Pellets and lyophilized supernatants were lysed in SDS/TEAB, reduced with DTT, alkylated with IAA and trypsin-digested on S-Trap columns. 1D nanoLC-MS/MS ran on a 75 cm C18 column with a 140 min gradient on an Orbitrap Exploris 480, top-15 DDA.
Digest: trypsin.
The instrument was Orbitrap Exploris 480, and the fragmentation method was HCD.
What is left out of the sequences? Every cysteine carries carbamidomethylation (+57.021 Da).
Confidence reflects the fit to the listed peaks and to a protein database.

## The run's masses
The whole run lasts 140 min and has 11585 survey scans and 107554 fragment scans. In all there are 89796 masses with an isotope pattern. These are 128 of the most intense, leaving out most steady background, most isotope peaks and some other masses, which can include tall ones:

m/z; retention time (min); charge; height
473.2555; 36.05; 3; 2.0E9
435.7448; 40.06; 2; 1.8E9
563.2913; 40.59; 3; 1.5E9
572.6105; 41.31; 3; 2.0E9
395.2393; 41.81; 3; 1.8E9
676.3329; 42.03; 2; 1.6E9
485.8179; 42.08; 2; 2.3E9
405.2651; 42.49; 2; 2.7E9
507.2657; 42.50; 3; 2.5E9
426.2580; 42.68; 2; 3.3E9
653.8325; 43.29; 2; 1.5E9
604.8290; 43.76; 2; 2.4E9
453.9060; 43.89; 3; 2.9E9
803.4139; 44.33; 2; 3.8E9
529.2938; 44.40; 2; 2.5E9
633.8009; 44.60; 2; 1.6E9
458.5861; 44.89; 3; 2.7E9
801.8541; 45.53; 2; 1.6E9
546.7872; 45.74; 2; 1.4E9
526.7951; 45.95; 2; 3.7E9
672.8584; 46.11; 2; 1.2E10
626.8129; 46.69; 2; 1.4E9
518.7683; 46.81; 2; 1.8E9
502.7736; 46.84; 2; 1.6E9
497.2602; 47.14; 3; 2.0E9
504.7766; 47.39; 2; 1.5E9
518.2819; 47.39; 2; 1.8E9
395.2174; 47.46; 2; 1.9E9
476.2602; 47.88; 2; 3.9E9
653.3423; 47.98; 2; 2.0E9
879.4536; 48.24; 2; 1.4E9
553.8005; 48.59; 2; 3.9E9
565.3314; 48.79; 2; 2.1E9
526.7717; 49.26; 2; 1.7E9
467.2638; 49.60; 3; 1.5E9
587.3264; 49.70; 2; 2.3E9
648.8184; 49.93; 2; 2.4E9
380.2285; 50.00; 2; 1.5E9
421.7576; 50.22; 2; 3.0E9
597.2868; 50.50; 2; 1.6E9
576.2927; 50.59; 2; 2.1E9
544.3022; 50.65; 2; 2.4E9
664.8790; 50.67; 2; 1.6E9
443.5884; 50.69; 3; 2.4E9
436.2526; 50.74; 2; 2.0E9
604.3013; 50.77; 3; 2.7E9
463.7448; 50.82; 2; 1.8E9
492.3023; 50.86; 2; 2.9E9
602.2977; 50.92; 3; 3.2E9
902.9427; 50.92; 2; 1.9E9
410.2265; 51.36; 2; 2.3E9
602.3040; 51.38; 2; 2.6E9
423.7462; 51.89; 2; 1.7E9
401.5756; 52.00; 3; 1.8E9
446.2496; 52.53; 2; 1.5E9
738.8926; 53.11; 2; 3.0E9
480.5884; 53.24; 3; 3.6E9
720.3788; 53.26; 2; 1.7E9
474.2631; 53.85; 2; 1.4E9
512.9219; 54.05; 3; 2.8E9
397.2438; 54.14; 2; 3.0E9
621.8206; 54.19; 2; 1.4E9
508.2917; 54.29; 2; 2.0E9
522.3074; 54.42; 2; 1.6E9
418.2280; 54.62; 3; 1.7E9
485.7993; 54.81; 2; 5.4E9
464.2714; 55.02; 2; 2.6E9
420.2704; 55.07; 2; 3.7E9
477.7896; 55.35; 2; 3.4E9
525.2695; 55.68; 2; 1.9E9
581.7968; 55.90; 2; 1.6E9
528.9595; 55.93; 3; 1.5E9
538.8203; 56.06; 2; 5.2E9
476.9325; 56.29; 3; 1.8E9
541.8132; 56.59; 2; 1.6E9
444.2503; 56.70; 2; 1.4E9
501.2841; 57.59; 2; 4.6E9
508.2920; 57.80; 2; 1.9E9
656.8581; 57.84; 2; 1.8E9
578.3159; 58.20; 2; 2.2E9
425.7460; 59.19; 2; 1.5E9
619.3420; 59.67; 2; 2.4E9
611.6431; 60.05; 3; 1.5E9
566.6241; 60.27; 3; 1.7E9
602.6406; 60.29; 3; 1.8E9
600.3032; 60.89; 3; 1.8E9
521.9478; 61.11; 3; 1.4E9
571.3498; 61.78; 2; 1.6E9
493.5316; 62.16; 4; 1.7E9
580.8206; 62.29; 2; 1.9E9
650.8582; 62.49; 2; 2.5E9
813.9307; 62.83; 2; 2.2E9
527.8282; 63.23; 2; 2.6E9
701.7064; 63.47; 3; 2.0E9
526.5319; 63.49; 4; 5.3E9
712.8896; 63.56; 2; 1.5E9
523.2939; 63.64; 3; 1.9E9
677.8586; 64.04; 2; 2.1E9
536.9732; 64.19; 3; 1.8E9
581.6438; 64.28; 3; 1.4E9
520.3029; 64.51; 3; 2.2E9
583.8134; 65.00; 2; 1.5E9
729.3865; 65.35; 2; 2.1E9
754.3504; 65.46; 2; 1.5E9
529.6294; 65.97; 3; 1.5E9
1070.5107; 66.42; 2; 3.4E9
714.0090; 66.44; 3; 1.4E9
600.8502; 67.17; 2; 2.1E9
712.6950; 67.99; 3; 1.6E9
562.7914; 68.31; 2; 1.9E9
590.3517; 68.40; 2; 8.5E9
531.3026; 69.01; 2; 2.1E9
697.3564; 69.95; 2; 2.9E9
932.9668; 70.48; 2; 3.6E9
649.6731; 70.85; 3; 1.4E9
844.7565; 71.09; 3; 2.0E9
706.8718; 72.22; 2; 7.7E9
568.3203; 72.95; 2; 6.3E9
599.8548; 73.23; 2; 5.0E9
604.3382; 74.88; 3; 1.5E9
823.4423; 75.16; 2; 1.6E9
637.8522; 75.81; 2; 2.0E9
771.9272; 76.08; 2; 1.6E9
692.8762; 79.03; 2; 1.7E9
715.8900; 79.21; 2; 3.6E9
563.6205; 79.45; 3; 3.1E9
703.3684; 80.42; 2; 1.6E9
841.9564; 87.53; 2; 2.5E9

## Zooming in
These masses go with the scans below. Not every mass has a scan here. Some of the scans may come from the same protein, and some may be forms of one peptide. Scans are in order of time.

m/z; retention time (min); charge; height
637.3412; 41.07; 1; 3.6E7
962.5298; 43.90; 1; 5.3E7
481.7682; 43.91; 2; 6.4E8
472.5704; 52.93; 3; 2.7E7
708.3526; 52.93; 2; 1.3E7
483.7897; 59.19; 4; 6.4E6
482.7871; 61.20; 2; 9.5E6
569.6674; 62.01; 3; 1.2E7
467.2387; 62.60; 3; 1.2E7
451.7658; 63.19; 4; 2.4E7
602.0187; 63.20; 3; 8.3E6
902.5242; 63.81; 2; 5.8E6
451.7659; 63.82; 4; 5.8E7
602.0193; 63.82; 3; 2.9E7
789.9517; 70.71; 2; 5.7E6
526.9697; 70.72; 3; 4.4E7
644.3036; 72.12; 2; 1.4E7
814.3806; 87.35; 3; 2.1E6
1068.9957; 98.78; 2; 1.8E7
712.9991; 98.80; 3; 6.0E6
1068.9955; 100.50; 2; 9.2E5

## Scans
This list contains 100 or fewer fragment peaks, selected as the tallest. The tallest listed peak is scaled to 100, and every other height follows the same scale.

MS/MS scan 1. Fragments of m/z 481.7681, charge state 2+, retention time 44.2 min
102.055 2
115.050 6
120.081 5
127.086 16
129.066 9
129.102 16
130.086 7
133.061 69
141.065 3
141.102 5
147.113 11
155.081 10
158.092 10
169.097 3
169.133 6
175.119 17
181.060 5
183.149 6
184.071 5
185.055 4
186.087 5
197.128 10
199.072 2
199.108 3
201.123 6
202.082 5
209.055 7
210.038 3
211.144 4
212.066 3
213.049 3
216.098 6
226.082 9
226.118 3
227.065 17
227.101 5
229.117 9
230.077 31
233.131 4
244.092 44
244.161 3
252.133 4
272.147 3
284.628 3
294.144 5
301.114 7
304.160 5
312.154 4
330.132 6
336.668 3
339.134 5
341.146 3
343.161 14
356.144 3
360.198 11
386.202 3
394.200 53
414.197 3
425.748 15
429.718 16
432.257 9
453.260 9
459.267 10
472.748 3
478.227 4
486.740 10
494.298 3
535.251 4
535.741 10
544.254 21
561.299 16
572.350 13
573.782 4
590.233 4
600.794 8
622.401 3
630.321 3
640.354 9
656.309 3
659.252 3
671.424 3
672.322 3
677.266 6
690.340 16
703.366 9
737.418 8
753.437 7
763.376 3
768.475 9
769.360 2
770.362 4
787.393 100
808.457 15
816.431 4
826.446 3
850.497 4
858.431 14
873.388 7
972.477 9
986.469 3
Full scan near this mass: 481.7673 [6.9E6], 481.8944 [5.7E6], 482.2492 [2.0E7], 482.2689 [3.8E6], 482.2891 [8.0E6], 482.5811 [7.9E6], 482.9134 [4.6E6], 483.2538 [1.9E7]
Putative peptide: GPADKFSLK
How sure: 90%
Identified fragments: 147.113 is y1; 494.298 is y4; 622.401 is y5; 737.418 is y6; 808.457 is y7; 453.260 is y8++; 155.081 is b2; 226.118 is b3; 341.146 is b4; 816.431 is b8; 129.102 is y1-H2O; 130.086 is y1-NH3; 127.086 is a2; 120.081 is imm(F)
Likely co-fragmented peptide: RGDM[Oxidation]NSPVLVGGAR [z=3] - 175.119 is y1; 360.198 is y4; 459.267 is y5; 572.350 is y6; 590.233 is b5; 671.424 is y7; 677.266 is b6; 768.475 is y8; 873.388 is b8; 986.469 is b9

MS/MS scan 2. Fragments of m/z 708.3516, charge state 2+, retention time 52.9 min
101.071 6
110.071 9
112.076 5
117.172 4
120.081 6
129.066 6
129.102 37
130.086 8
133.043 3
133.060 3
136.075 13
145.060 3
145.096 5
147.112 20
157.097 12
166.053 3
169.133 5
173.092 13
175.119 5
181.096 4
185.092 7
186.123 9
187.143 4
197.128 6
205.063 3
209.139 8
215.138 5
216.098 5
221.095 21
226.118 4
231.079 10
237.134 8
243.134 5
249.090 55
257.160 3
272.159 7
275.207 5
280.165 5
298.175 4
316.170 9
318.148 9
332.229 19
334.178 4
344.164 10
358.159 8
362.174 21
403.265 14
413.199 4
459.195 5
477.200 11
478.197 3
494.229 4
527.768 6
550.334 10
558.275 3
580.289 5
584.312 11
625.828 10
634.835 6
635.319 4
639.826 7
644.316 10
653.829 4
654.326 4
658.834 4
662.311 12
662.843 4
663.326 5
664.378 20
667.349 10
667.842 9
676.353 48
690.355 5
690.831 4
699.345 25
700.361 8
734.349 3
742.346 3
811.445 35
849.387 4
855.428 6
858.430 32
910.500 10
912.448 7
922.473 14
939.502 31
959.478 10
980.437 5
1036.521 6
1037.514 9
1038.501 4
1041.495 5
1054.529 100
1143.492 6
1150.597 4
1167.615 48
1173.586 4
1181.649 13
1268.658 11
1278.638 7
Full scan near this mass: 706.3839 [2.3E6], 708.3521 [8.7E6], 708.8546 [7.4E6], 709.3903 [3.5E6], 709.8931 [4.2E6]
Putative peptide: M[Oxidation]TIDQFNFAGKK
How sure: 99%
Identified fragments: 147.112 is y1; 275.207 is y2; 332.229 is y3; 403.265 is y4; 550.334 is y5; 664.378 is y6; 811.445 is y7; 939.502 is y8; 1054.529 is y9; 527.768 is y9++; 1167.615 is y10; 584.312 is y10++; 1268.658 is y11; 634.835 is y11++; 249.090 is b2; 362.174 is b3; 477.200 is b4; 129.102 is y1-H2O; 130.086 is y1-NH3; 922.473 is y8-NH3; 1036.521 is y9-H2O; 1150.597 is y10-NH3; 625.828 is y11-H2O++; 185.092 is b2-CH4SO; 231.079 is b2-H2O; 298.175 is b3-CH4SO; 344.164 is b3-H2O; 413.199 is b4-CH4SO; 221.095 is a2; 334.178 is a3; 676.353 is precursor-CH4SO++; 699.345 is precursor-H2O++; 129.066 is internal-AG; 186.123 is internal-GK; 187.143 is internal-TI-CO; 197.128 is internal-TI-H2O; 215.138 is internal-TI; 257.160 is internal-AGK; 101.071 is imm(Q); 120.081 is imm(F)

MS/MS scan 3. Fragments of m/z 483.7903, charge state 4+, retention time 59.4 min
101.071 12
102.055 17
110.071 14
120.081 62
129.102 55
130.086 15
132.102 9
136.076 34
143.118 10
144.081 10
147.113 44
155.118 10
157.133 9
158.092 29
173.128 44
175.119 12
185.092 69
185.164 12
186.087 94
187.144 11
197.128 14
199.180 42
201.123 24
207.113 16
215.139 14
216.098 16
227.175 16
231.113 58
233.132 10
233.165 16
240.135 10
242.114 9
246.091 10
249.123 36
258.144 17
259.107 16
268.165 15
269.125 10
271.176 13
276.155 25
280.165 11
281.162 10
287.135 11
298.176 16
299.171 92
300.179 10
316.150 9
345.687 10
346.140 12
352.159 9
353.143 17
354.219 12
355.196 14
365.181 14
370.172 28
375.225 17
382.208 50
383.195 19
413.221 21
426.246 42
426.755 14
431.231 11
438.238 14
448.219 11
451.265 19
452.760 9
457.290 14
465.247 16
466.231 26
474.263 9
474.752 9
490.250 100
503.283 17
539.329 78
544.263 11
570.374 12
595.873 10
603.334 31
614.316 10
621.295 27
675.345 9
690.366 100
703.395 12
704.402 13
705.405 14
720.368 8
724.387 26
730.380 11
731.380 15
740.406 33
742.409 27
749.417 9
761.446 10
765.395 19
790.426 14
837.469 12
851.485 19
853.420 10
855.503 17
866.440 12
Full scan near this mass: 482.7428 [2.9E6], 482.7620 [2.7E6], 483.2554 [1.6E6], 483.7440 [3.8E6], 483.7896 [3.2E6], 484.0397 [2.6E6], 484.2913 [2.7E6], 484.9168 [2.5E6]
Putative peptide: KILADGGSIIIGSHLGRPK
How sure: 90%
Identified fragments: 147.113 is y1; 457.290 is y4; 570.374 is y5; 354.219 is y6++; 851.485 is y8; 426.246 is y8++; 539.329 is y10++; 595.873 is y11++; 271.176 is b5++; 742.409 is b8; 855.503 is b9; 129.102 is y1-H2O; 130.086 is y1-NH3; 110.071 is imm(H)
Likely co-fragmented peptide: EFSIDVEK [z=2] - 276.155 is y2; 375.225 is y3; 490.250 is y4; 603.334 is y5; 690.366 is y6

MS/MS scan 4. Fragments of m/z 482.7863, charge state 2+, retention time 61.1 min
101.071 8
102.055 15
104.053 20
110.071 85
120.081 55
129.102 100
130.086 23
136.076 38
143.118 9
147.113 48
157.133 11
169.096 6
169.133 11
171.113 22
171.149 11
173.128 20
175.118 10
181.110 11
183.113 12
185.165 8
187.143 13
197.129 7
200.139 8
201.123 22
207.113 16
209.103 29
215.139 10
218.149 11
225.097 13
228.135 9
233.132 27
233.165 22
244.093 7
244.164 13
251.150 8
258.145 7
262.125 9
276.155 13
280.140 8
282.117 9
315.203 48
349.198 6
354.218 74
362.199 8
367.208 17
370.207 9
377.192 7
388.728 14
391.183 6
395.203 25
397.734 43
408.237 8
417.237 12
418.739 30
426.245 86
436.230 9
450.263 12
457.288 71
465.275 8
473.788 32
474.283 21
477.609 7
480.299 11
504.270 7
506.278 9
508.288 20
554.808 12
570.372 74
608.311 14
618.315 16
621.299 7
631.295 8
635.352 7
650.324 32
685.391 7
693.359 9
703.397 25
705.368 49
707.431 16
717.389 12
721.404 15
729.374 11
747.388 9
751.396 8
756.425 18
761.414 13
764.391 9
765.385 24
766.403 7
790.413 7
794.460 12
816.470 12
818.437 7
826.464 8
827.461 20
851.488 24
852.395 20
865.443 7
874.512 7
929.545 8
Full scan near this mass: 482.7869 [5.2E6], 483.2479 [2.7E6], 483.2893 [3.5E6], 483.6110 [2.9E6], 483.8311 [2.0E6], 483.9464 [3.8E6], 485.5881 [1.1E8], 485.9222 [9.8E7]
Against scan 3, the neutral mass is about 967.57 Da lighter. The peaks in common include that scan's y1, y4, y5, y6++, y8 and y8++.
Putative peptide: IGSHLGRPK
How sure: 99%
Identified fragments: 147.113 is y1; 244.164 is y2; 457.288 is y4; 570.372 is y5; 707.431 is y6; 354.218 is y6++; 794.460 is y7; 397.734 is y7++; 851.488 is y8; 426.245 is y8++; 171.113 is b2; 258.145 is b3; 395.203 is b4; 508.288 is b5; 721.404 is b7; 129.102 is y1-H2O; 130.086 is y1-NH3; 388.728 is y7-H2O++; 417.237 is y8-H2O++; 377.192 is b4-H2O; 703.397 is b7-H2O; 143.118 is a2; 367.208 is a4; 225.097 is internal-SH; 251.150 is internal-HL; 282.117 is internal-GSH; 110.071 is imm(H)

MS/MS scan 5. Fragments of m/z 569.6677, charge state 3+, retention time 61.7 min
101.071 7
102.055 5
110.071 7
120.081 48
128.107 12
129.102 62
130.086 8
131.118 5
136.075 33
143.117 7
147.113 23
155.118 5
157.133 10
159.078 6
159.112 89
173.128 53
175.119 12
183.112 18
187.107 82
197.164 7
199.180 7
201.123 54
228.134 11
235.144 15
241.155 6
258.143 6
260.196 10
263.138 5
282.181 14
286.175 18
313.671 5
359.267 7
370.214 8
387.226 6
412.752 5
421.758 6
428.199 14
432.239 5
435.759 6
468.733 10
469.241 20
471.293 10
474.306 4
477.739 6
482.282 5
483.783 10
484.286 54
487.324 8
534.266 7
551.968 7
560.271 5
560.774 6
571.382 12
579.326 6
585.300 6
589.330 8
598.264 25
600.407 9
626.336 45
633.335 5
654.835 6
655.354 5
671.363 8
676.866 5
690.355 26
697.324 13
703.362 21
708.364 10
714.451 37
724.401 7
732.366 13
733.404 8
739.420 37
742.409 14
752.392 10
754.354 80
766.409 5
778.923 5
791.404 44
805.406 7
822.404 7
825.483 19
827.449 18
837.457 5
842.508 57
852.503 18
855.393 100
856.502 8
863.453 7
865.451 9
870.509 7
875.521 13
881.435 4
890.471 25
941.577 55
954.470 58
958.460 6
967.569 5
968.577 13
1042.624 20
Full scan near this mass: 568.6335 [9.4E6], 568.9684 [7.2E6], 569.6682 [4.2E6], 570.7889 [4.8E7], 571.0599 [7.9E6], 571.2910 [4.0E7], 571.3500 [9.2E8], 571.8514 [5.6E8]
Relative to scan 3, the neutral mass is about 225.15 Da lighter. The peaks in common include scan 3's b8. Shifted by that mass, divided by the ion's charge: scan 3's y8 to 626.336 (y6 here), y8++ to 313.671 (y6++ here).
Putative peptide: KILADGGSIIIGSHLGR
How sure: 90%
Identified fragments: 175.119 is y1; 482.282 is y4; 626.336 is y6; 313.671 is y6++; 739.420 is y7; 370.214 is y7++; 852.503 is y8; 676.866 is y14++; 733.404 is y15++; 742.409 is b8; 968.577 is b10; 724.401 is b8-H2O; 110.071 is imm(H)

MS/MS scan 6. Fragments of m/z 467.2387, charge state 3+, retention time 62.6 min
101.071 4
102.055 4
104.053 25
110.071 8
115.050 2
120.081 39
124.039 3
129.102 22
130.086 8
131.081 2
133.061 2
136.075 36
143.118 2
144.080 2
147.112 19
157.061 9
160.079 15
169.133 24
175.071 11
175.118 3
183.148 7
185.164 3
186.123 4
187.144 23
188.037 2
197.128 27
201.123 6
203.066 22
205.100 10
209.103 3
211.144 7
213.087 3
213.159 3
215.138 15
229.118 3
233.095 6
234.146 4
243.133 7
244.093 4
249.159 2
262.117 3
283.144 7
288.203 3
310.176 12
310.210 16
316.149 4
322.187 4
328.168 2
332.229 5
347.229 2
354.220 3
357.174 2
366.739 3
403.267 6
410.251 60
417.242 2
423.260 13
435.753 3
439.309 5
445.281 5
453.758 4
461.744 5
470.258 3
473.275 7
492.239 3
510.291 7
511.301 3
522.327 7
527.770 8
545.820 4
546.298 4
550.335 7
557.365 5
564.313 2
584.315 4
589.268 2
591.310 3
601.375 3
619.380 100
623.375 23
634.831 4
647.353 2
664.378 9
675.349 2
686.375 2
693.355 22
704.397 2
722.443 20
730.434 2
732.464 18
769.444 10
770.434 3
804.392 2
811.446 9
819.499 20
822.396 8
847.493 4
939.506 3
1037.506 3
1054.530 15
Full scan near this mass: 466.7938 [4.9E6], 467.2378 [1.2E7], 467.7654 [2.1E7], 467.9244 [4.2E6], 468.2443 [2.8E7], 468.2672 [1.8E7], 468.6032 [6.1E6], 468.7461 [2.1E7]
Compared with scan 2, this peptide measures about 15.99 Da lighter. The peaks in common include that scan's y5, y6, y7, y8, y9, y9++, y10++ and y11++. Shifted by that mass: that scan's b2 to 233.095.
Putative peptide: MTIDQFNFAGKK
How sure: 99%
Identified fragments: 147.112 is y1; 332.229 is y3; 403.267 is y4; 550.335 is y5; 664.378 is y6; 811.446 is y7; 939.506 is y8; 470.258 is y8++; 1054.530 is y9; 527.770 is y9++; 584.315 is y10++; 634.831 is y11++; 233.095 is b2; 589.268 is b5; 129.102 is y1-H2O; 130.086 is y1-NH3; 647.353 is y6-NH3; 461.744 is y8-NH3++; 1037.506 is y9-NH3; 328.168 is b3-H2O; 205.100 is a2; 357.174 is internal-IDQ; 101.071 is imm(Q); 104.053 is imm(M); 120.081 is imm(F)
Likely co-fragmented peptide: SDIPVLYK [z=2] - 203.066 is b2; 310.176 is y2; 316.149 is b3; 423.260 is y3; 522.327 is y4; 619.380 is y5; 732.464 is y6; 847.493 is y7

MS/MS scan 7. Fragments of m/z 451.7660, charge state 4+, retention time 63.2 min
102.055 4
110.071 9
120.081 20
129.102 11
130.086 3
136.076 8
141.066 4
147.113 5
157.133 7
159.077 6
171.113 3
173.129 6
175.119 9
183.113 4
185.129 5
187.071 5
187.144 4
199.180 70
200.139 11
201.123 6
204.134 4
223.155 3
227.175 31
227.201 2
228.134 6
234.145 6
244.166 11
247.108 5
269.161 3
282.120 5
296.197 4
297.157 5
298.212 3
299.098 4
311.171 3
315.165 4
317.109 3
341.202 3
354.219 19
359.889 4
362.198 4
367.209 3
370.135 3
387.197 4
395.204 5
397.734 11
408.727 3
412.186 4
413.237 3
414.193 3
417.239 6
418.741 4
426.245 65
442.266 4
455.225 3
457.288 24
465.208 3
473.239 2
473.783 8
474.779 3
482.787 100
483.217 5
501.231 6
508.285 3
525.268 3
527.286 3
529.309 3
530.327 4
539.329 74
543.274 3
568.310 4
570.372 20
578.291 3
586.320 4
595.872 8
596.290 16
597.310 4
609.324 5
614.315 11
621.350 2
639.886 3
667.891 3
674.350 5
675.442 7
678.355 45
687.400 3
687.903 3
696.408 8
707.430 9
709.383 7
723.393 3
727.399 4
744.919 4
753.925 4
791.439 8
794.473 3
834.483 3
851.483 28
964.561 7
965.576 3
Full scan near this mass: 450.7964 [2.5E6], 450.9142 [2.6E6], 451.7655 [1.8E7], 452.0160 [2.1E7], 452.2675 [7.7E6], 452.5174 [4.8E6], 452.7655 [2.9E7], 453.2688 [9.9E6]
Compared with scan 3, the neutral mass is about 128.10 Da lighter. Shared peaks include scan 3's y1, y4, y5, y6++, y8, y8++, y10++ and y11++. Shifted by that mass: scan 3's b8 to 614.315 (b7 here), b9 to 727.399 (b8 here).
Putative peptide: ILADGGSIIIGSHLGRPK
How sure: 99%
Identified fragments: 147.113 is y1; 244.166 is y2; 457.288 is y4; 570.372 is y5; 707.430 is y6; 354.219 is y6++; 397.734 is y7++; 851.483 is y8; 426.245 is y8++; 964.561 is y9; 482.787 is y9++; 539.329 is y10++; 359.889 is y10+++; 595.872 is y11++; 667.891 is y13++; 696.408 is y14++; 753.925 is y15++; 227.175 is b2; 298.212 is b3; 413.237 is b4; 527.286 is b6; 614.315 is b7; 727.399 is b8; 129.102 is y1-H2O; 130.086 is y1-NH3; 417.239 is y8-H2O++; 473.783 is y9-H2O++; 530.327 is y10-H2O++; 687.400 is y14-H2O++; 744.919 is y15-H2O++; 709.383 is b8-H2O; 199.180 is a2; 586.320 is a7; 157.133 is internal-LA-CO; 159.077 is internal-AD-CO; 171.113 is internal-IG; 173.129 is internal-SI-CO; 183.113 is internal-SI-H2O; 185.129 is internal-LA; 187.071 is internal-AD; 201.123 is internal-SI; 282.120 is internal-GSH; 315.165 is internal-GGSI; 317.109 is internal-DGGS; 395.204 is internal-IGSH; 110.071 is imm(H); 687.903 is y14-H2O++ 13C

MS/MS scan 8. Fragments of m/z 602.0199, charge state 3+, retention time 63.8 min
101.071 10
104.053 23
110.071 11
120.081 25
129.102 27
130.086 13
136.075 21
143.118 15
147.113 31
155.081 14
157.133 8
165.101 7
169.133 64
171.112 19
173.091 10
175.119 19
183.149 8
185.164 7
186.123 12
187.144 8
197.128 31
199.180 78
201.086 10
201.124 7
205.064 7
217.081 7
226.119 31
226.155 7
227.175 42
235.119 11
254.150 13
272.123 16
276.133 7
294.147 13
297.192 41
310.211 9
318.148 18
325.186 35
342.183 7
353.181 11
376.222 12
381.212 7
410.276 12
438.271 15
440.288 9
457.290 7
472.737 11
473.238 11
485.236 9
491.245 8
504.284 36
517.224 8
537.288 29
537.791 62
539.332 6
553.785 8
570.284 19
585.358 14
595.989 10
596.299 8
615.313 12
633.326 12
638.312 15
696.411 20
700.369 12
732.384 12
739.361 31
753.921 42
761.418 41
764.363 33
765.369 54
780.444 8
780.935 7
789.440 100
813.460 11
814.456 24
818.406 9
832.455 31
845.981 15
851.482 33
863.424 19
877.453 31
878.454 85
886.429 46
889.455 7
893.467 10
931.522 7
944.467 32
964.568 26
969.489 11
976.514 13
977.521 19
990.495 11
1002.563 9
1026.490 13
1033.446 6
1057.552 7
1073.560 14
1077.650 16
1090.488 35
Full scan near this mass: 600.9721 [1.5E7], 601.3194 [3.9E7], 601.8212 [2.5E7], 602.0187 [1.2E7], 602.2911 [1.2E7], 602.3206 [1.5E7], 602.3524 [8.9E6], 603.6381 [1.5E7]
The same neutral mass as scan 7, in a different charge state. Recurring here: scan 7's b2, y1, y4, y8, y9, y10++, y14++ and y15++.
Putative peptide: ILADGGSIIIGSHLGRPK
How sure: 99%
Identified fragments: 147.113 is y1; 457.290 is y4; 851.482 is y8; 964.568 is y9; 1077.650 is y10; 539.332 is y10++; 696.411 is y14++; 753.921 is y15++; 789.440 is y16++; 845.981 is y17++; 227.175 is b2; 129.102 is y1-H2O; 130.086 is y1-NH3; 226.155 is y2-H2O; 596.299 is b7-H2O; 199.180 is a2; 110.071 is imm(H)
Likely co-fragmented peptide: AGPVLMEPIM[Oxidation]K [z=2] - 226.119 is b3; 294.147 is y2; 325.186 is b4; 438.271 is b5; 504.284 is y4; 633.326 is y5; 764.363 is y6; 877.453 is y7; 976.514 is y8

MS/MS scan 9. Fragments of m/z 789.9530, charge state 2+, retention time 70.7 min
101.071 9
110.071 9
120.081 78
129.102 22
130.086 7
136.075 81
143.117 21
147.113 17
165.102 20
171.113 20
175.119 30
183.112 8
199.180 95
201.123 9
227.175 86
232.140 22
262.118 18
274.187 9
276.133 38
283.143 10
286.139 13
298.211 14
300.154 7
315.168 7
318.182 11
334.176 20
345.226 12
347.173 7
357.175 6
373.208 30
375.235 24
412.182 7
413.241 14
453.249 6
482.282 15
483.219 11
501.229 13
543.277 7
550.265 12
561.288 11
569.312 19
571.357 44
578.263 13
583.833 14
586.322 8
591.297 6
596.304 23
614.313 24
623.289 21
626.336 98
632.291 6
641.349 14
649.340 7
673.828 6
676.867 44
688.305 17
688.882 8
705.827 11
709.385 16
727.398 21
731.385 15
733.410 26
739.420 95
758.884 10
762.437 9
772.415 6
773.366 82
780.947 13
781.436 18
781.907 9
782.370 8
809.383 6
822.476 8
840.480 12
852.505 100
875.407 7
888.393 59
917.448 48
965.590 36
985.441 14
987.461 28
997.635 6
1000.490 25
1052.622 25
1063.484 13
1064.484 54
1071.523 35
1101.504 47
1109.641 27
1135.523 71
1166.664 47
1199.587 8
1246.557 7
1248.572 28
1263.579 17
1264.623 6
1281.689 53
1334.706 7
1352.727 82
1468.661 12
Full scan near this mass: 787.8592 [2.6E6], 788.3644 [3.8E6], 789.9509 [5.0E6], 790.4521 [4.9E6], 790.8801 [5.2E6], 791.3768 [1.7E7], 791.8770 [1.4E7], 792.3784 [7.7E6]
Against scan 5, the neutral mass is about 128.09 Da lighter. The peaks in common include scan 5's y1, y4, y6, y7, y8, y14++ and y15++. Moved by the same mass: scan 5's b8 to 614.313 (b7 here), b10 to 840.480 (b9 here).
Putative peptide: ILADGGSIIIGSHLGR
How sure: 99%
Identified fragments: 175.119 is y1; 232.140 is y2; 345.226 is y3; 482.282 is y4; 569.312 is y5; 626.336 is y6; 739.420 is y7; 852.505 is y8; 965.590 is y9; 1052.622 is y10; 1109.641 is y11; 1166.664 is y12; 583.833 is y12++; 1281.689 is y13; 641.349 is y13++; 1352.727 is y14; 676.867 is y14++; 733.410 is y15++; 227.175 is b2; 298.211 is b3; 413.241 is b4; 614.313 is b7; 727.398 is b8; 840.480 is b9; 1334.706 is y14-H2O; 596.304 is b7-H2O; 709.385 is b8-H2O; 822.476 is b9-H2O; 199.180 is a2; 586.322 is a7; 780.947 is precursor-H2O++; 781.436 is precursor-NH3++; 143.117 is internal-IG-CO; 171.113 is internal-IG; 183.112 is internal-SI-H2O; 201.123 is internal-SI; 300.154 is internal-LAD; 315.168 is internal-GGSI; 357.175 is internal-LADG; 110.071 is imm(H)

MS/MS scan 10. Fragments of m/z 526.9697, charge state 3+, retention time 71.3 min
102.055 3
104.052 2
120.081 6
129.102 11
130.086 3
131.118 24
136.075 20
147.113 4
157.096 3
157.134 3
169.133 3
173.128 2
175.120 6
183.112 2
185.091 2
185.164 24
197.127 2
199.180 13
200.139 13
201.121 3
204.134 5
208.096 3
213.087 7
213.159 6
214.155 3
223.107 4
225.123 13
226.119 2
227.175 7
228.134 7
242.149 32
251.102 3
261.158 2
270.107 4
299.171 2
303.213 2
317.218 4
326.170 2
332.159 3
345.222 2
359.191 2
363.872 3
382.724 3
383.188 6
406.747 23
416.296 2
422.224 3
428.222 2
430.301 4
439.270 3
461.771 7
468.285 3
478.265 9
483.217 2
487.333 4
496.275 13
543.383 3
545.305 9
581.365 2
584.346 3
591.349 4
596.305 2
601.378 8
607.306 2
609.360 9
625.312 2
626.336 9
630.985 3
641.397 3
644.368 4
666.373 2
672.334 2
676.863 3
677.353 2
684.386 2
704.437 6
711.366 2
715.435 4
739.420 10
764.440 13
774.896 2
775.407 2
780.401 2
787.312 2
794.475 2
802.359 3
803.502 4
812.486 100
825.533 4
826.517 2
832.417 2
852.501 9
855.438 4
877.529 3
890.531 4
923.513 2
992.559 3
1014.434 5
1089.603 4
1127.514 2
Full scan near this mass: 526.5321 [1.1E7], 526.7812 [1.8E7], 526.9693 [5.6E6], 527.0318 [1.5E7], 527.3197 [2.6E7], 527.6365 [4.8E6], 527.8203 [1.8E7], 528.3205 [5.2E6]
The same neutral mass as scan 9, in a different charge state. Shared peaks include scan 9's b2, y1, y3, y6, y7, y8 and y14++.
Putative peptide: ILADGGSIIIGSHLGR
How sure: 80%
Identified fragments: 175.120 is y1; 345.222 is y3; 626.336 is y6; 739.420 is y7; 852.501 is y8; 676.863 is y14++; 227.175 is b2; 596.305 is b7-H2O; 199.180 is a2

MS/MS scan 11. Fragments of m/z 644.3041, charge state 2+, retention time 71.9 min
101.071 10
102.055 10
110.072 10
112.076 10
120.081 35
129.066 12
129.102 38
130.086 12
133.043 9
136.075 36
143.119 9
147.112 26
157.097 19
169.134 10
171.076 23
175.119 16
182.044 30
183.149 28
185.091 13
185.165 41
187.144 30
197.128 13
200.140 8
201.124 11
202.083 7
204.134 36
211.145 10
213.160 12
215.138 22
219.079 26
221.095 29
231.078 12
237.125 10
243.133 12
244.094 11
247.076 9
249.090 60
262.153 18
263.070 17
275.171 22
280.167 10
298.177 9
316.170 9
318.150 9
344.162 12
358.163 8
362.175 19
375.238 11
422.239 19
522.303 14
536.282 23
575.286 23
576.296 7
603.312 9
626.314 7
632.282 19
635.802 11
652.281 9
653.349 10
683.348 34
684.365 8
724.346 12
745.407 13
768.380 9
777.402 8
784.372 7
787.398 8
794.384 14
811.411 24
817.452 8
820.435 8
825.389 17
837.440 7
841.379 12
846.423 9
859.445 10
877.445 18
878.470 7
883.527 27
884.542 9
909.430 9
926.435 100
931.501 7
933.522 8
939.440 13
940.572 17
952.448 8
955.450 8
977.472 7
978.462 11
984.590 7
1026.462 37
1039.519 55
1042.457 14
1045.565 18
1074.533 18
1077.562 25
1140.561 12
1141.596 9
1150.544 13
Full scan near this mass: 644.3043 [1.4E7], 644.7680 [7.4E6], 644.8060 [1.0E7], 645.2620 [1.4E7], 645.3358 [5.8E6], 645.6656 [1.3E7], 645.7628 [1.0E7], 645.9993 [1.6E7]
Against scan 2, this peptide measures about 128.10 Da lighter. Recurring here: scan 2's b2, b3 and y1. Moved by the same mass: scan 2's y3 to 204.134 (y2 here), y4 to 275.171 (y3 here), y5 to 422.239 (y4 here), y6 to 536.282 (y5 here), y7 to 683.348 (y6 here).
Putative peptide: M[Oxidation]TIDQFNFAGK
How sure: 99%
Identified fragments: 147.112 is y1; 204.134 is y2; 275.171 is y3; 422.239 is y4; 536.282 is y5; 683.348 is y6; 811.411 is y7; 926.435 is y8; 1039.519 is y9; 1140.561 is y10; 249.090 is b2; 362.175 is b3; 129.102 is y1-H2O; 130.086 is y1-NH3; 794.384 is y7-NH3; 185.091 is b2-CH4SO; 231.078 is b2-H2O; 298.177 is b3-CH4SO; 344.162 is b3-H2O; 221.095 is a2; 101.071 is imm(Q); 120.081 is imm(F)

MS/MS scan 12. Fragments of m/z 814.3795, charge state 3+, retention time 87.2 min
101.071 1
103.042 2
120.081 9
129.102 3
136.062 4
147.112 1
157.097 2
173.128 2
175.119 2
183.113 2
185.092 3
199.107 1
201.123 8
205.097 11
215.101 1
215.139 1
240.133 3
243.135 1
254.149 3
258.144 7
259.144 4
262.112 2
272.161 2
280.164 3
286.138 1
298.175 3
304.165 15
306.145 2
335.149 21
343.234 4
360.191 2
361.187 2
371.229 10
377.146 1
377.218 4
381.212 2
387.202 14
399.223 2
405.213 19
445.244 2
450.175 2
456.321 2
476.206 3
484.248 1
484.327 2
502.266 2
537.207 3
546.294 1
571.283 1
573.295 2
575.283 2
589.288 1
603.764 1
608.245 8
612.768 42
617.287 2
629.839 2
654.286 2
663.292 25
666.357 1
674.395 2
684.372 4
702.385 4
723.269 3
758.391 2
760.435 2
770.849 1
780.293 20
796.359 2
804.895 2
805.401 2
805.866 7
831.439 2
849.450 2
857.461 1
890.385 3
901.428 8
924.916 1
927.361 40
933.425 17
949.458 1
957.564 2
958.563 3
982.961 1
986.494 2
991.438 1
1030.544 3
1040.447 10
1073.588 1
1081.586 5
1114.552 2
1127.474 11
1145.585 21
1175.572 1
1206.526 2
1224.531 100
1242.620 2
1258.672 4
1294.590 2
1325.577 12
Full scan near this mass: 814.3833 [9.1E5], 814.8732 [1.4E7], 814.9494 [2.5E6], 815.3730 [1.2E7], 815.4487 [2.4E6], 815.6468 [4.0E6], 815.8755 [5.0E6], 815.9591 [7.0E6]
Putative peptide: VDFNVPLDENFNITDDNRM[Oxidation]R at M+1
How sure: 45%
Identified fragments: 175.119 is y1; 770.849 is y12++; 933.425 is y15++; 982.961 is y16++; 215.101 is b2; 476.206 is b4; 575.283 is b5; 901.428 is y15-CH4SO++; 924.916 is y15-NH3++; 120.081 is imm(F)

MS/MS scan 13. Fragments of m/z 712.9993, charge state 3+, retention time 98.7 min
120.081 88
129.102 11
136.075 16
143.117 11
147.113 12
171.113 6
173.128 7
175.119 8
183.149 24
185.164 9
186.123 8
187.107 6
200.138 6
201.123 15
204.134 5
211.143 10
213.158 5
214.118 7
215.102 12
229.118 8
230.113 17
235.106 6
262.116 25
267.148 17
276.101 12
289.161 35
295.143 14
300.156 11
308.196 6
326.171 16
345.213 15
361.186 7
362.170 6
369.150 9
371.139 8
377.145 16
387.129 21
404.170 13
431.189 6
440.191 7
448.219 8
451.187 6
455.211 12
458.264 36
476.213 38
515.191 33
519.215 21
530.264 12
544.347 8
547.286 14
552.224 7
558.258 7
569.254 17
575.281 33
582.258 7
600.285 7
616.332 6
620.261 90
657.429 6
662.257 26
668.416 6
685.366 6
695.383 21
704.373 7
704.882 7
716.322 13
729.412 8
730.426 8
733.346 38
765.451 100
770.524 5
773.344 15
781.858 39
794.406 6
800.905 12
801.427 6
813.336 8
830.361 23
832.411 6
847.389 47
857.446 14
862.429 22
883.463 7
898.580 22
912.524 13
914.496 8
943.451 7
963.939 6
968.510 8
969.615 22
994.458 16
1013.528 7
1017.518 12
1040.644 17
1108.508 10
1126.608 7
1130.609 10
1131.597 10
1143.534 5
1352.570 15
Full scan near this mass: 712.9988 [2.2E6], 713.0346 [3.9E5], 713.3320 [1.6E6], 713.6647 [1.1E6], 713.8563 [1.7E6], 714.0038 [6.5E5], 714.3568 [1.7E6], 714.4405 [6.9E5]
Putative peptide: VDFNVPLDENFNITDDNR
How sure: 99%
Identified fragments: 175.119 is y1; 289.161 is y2; 519.215 is y4; 620.261 is y5; 733.346 is y6; 847.389 is y7; 994.458 is y8; 1108.508 is y9; 1352.570 is y11; 781.858 is y13++; 215.102 is b2; 362.170 is b3; 476.213 is b4; 575.281 is b5; 1143.534 is b10; 716.322 is y6-NH3; 830.361 is y7-NH3; 773.344 is y13-NH3++; 558.258 is b5-NH3; 187.107 is a2; 448.219 is a4; 547.286 is a5; 326.171 is internal-PLD; 361.186 is internal-FNV; 377.145 is internal-DFN; 455.211 is internal-PLDE; 569.254 is internal-PLDEN; 120.081 is imm(F)

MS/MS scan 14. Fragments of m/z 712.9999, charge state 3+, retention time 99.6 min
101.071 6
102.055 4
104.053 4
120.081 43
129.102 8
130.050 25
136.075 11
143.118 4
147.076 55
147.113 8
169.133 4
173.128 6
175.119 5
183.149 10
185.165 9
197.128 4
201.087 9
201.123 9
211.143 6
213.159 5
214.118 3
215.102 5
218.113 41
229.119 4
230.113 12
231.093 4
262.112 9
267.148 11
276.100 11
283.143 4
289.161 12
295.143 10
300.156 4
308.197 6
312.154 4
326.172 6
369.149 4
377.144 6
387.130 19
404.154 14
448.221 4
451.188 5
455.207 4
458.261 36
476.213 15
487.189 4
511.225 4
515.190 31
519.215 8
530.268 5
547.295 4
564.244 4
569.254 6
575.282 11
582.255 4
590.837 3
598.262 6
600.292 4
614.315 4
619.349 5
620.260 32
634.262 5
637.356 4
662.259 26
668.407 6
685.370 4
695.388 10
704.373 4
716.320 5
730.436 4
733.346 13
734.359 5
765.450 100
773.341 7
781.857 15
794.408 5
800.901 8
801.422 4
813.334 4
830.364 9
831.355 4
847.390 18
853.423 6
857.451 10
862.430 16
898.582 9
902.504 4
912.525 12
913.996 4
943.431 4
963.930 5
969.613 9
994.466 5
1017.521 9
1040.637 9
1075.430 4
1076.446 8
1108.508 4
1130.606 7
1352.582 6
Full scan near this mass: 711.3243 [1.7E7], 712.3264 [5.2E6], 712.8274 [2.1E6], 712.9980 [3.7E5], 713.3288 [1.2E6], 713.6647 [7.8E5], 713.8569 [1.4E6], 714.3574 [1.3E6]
The same precursor as scan 13. Recurring here: that scan's y2, y4, y5, y6, y7, y8, y9 and y13++.
Putative peptide: VDFNVPLDENFNITDDNR
How sure: 99%
Identified fragments: 175.119 is y1; 289.161 is y2; 519.215 is y4; 620.260 is y5; 733.346 is y6; 847.390 is y7; 994.466 is y8; 1108.508 is y9; 781.857 is y13++; 215.102 is b2; 476.213 is b4; 575.282 is b5; 716.320 is y6-NH3; 830.364 is y7-NH3; 773.341 is y13-NH3++; 448.221 is a4; 326.172 is internal-PLD; 377.144 is internal-DFN; 569.254 is internal-PLDEN; 102.055 is imm(E); 120.081 is imm(F)

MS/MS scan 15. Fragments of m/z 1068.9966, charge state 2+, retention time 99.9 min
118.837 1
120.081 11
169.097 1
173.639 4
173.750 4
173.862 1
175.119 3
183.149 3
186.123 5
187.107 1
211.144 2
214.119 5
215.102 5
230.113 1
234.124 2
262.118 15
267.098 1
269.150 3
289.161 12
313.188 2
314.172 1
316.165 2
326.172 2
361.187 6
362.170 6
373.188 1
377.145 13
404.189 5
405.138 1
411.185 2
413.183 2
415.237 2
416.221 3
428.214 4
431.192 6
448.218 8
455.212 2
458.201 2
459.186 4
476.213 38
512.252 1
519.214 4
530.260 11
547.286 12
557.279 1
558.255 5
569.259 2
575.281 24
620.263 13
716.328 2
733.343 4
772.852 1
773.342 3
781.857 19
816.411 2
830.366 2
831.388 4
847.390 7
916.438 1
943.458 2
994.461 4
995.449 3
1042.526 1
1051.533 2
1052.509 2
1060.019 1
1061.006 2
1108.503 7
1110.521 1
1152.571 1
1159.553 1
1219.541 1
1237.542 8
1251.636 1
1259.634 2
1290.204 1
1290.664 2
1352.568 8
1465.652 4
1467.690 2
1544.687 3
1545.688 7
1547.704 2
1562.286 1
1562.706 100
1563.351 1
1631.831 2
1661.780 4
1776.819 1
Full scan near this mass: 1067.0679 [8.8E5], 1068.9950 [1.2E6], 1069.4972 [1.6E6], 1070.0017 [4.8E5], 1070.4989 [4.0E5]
The same neutral mass as scan 14, in a different charge state and at about the same time. Shared peaks include scan 14's y2, y4, y5, y6, y7, y8, y9 and y13++.
Putative peptide: VDFNVPLDENFNITDDNR
How sure: 99%
Identified fragments: 175.119 is y1; 289.161 is y2; 404.189 is y3; 519.214 is y4; 620.263 is y5; 733.343 is y6; 847.390 is y7; 994.461 is y8; 1108.503 is y9; 1237.542 is y10; 1352.568 is y11; 1465.652 is y12; 1562.706 is y13; 781.857 is y13++; 1661.780 is y14; 831.388 is y14++; 215.102 is b2; 362.170 is b3; 476.213 is b4; 575.281 is b5; 830.366 is y7-NH3; 1219.541 is y10-H2O; 1544.687 is y13-H2O; 1545.688 is y13-NH3; 772.852 is y13-H2O++; 773.342 is y13-NH3++; 458.201 is b4-H2O; 459.186 is b4-NH3; 558.255 is b5-NH3; 187.107 is a2; 448.218 is a4; 547.286 is a5; 183.149 is internal-PL-CO; 186.123 is internal-NV-CO; 211.144 is internal-PL; 214.119 is internal-NV; 234.124 is internal-FN-CO; 262.118 is internal-FN; 326.172 is internal-PLD; 361.187 is internal-FNV; 377.145 is internal-DFN; 455.212 is internal-PLDE; 569.259 is internal-PLDEN; 716.328 is internal-PLDENF; 120.081 is imm(F)

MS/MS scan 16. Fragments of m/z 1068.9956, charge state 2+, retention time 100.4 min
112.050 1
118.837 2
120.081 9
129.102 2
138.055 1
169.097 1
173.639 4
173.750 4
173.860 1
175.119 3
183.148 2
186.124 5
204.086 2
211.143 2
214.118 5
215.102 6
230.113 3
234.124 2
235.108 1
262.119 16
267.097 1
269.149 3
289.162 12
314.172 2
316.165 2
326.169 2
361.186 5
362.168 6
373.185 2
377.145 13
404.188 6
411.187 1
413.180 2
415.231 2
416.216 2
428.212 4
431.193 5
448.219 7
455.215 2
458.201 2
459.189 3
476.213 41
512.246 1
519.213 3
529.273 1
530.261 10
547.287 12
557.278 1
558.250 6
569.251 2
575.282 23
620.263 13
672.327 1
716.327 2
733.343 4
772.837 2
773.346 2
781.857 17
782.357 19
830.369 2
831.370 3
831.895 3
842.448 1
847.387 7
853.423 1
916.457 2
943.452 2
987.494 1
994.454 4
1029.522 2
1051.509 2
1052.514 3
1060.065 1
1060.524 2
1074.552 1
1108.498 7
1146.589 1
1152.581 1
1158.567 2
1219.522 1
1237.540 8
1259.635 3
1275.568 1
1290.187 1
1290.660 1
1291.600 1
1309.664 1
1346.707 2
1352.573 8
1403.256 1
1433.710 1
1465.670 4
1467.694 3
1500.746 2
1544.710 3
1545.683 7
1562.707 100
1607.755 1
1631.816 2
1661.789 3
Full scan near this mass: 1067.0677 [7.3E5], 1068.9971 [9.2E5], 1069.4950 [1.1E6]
The same neutral mass as scan 13, in a different charge state, but 2 min later. Shared peaks include that scan's y4, y5, y6, y7, y8, y9, y11 and y13++.
Putative peptide: VDFNVPLDENFNITDDNR
How sure: 99%
Identified fragments: 175.119 is y1; 289.162 is y2; 404.188 is y3; 519.213 is y4; 620.263 is y5; 733.343 is y6; 847.387 is y7; 994.454 is y8; 1108.498 is y9; 1237.540 is y10; 1352.573 is y11; 1562.707 is y13; 781.857 is y13++; 1661.789 is y14; 215.102 is b2; 362.168 is b3; 476.213 is b4; 575.282 is b5; 672.327 is b6; 716.327 is y6-NH3; 830.369 is y7-NH3; 1219.522 is y10-H2O; 1544.710 is y13-H2O; 1545.683 is y13-NH3; 773.346 is y13-NH3++; 458.201 is b4-H2O; 459.189 is b4-NH3; 558.250 is b5-NH3; 448.219 is a4; 547.287 is a5; 183.148 is internal-PL-CO; 186.124 is internal-NV-CO; 211.143 is internal-PL; 214.118 is internal-NV; 234.124 is internal-FN-CO; 262.119 is internal-FN; 326.169 is internal-PLD; 361.186 is internal-FNV; 377.145 is internal-DFN; 455.215 is internal-PLDE; 120.081 is imm(F); 782.357 is y13++ 13C

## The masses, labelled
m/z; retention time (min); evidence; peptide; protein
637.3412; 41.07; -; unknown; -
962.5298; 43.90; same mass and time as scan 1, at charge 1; GPADKFSLK; pgk
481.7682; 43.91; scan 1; GPADKFSLK; pgk
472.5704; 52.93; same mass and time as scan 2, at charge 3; M[Oxidation]TIDQFNFAGKK; pgk
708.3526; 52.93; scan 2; M[Oxidation]TIDQFNFAGKK; pgk
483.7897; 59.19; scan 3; KILADGGSIIIGSHLGRPK; pgk
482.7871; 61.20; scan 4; IGSHLGRPK; pgk
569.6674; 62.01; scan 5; KILADGGSIIIGSHLGR; pgk
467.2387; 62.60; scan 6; MTIDQFNFAGKK; pgk
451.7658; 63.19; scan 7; ILADGGSIIIGSHLGRPK; pgk
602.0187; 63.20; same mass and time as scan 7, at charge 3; ILADGGSIIIGSHLGRPK; pgk
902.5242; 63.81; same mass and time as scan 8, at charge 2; ILADGGSIIIGSHLGRPK; pgk
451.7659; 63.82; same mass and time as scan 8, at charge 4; ILADGGSIIIGSHLGRPK; pgk
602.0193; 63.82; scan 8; ILADGGSIIIGSHLGRPK; pgk
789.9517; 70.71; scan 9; ILADGGSIIIGSHLGR; pgk
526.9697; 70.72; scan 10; ILADGGSIIIGSHLGR (uncertain); pgk, if the peptide is right
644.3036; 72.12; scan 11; M[Oxidation]TIDQFNFAGK; pgk
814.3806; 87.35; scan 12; VDFNVPLDENFNITDDNRM[Oxidation]R at M+1 (only a guess); pgk, if the peptide is right
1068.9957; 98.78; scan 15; VDFNVPLDENFNITDDNR; pgk
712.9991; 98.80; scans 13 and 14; VDFNVPLDENFNITDDNR; pgk
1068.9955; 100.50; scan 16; VDFNVPLDENFNITDDNR; pgk

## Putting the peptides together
- Scans 1, 2, 3, 4, 5, 6, 7, 8, 9, 11, 13, 14, 15 and 16: 9 peptides of Phosphoglycerate kinase (pgk, A0A3E4KSP8, Bacteroides intestinalis). These scans cover residues 2-13, 18-35 and 45-72 of its 419 residues. Scans 10 and 12 may belong here too.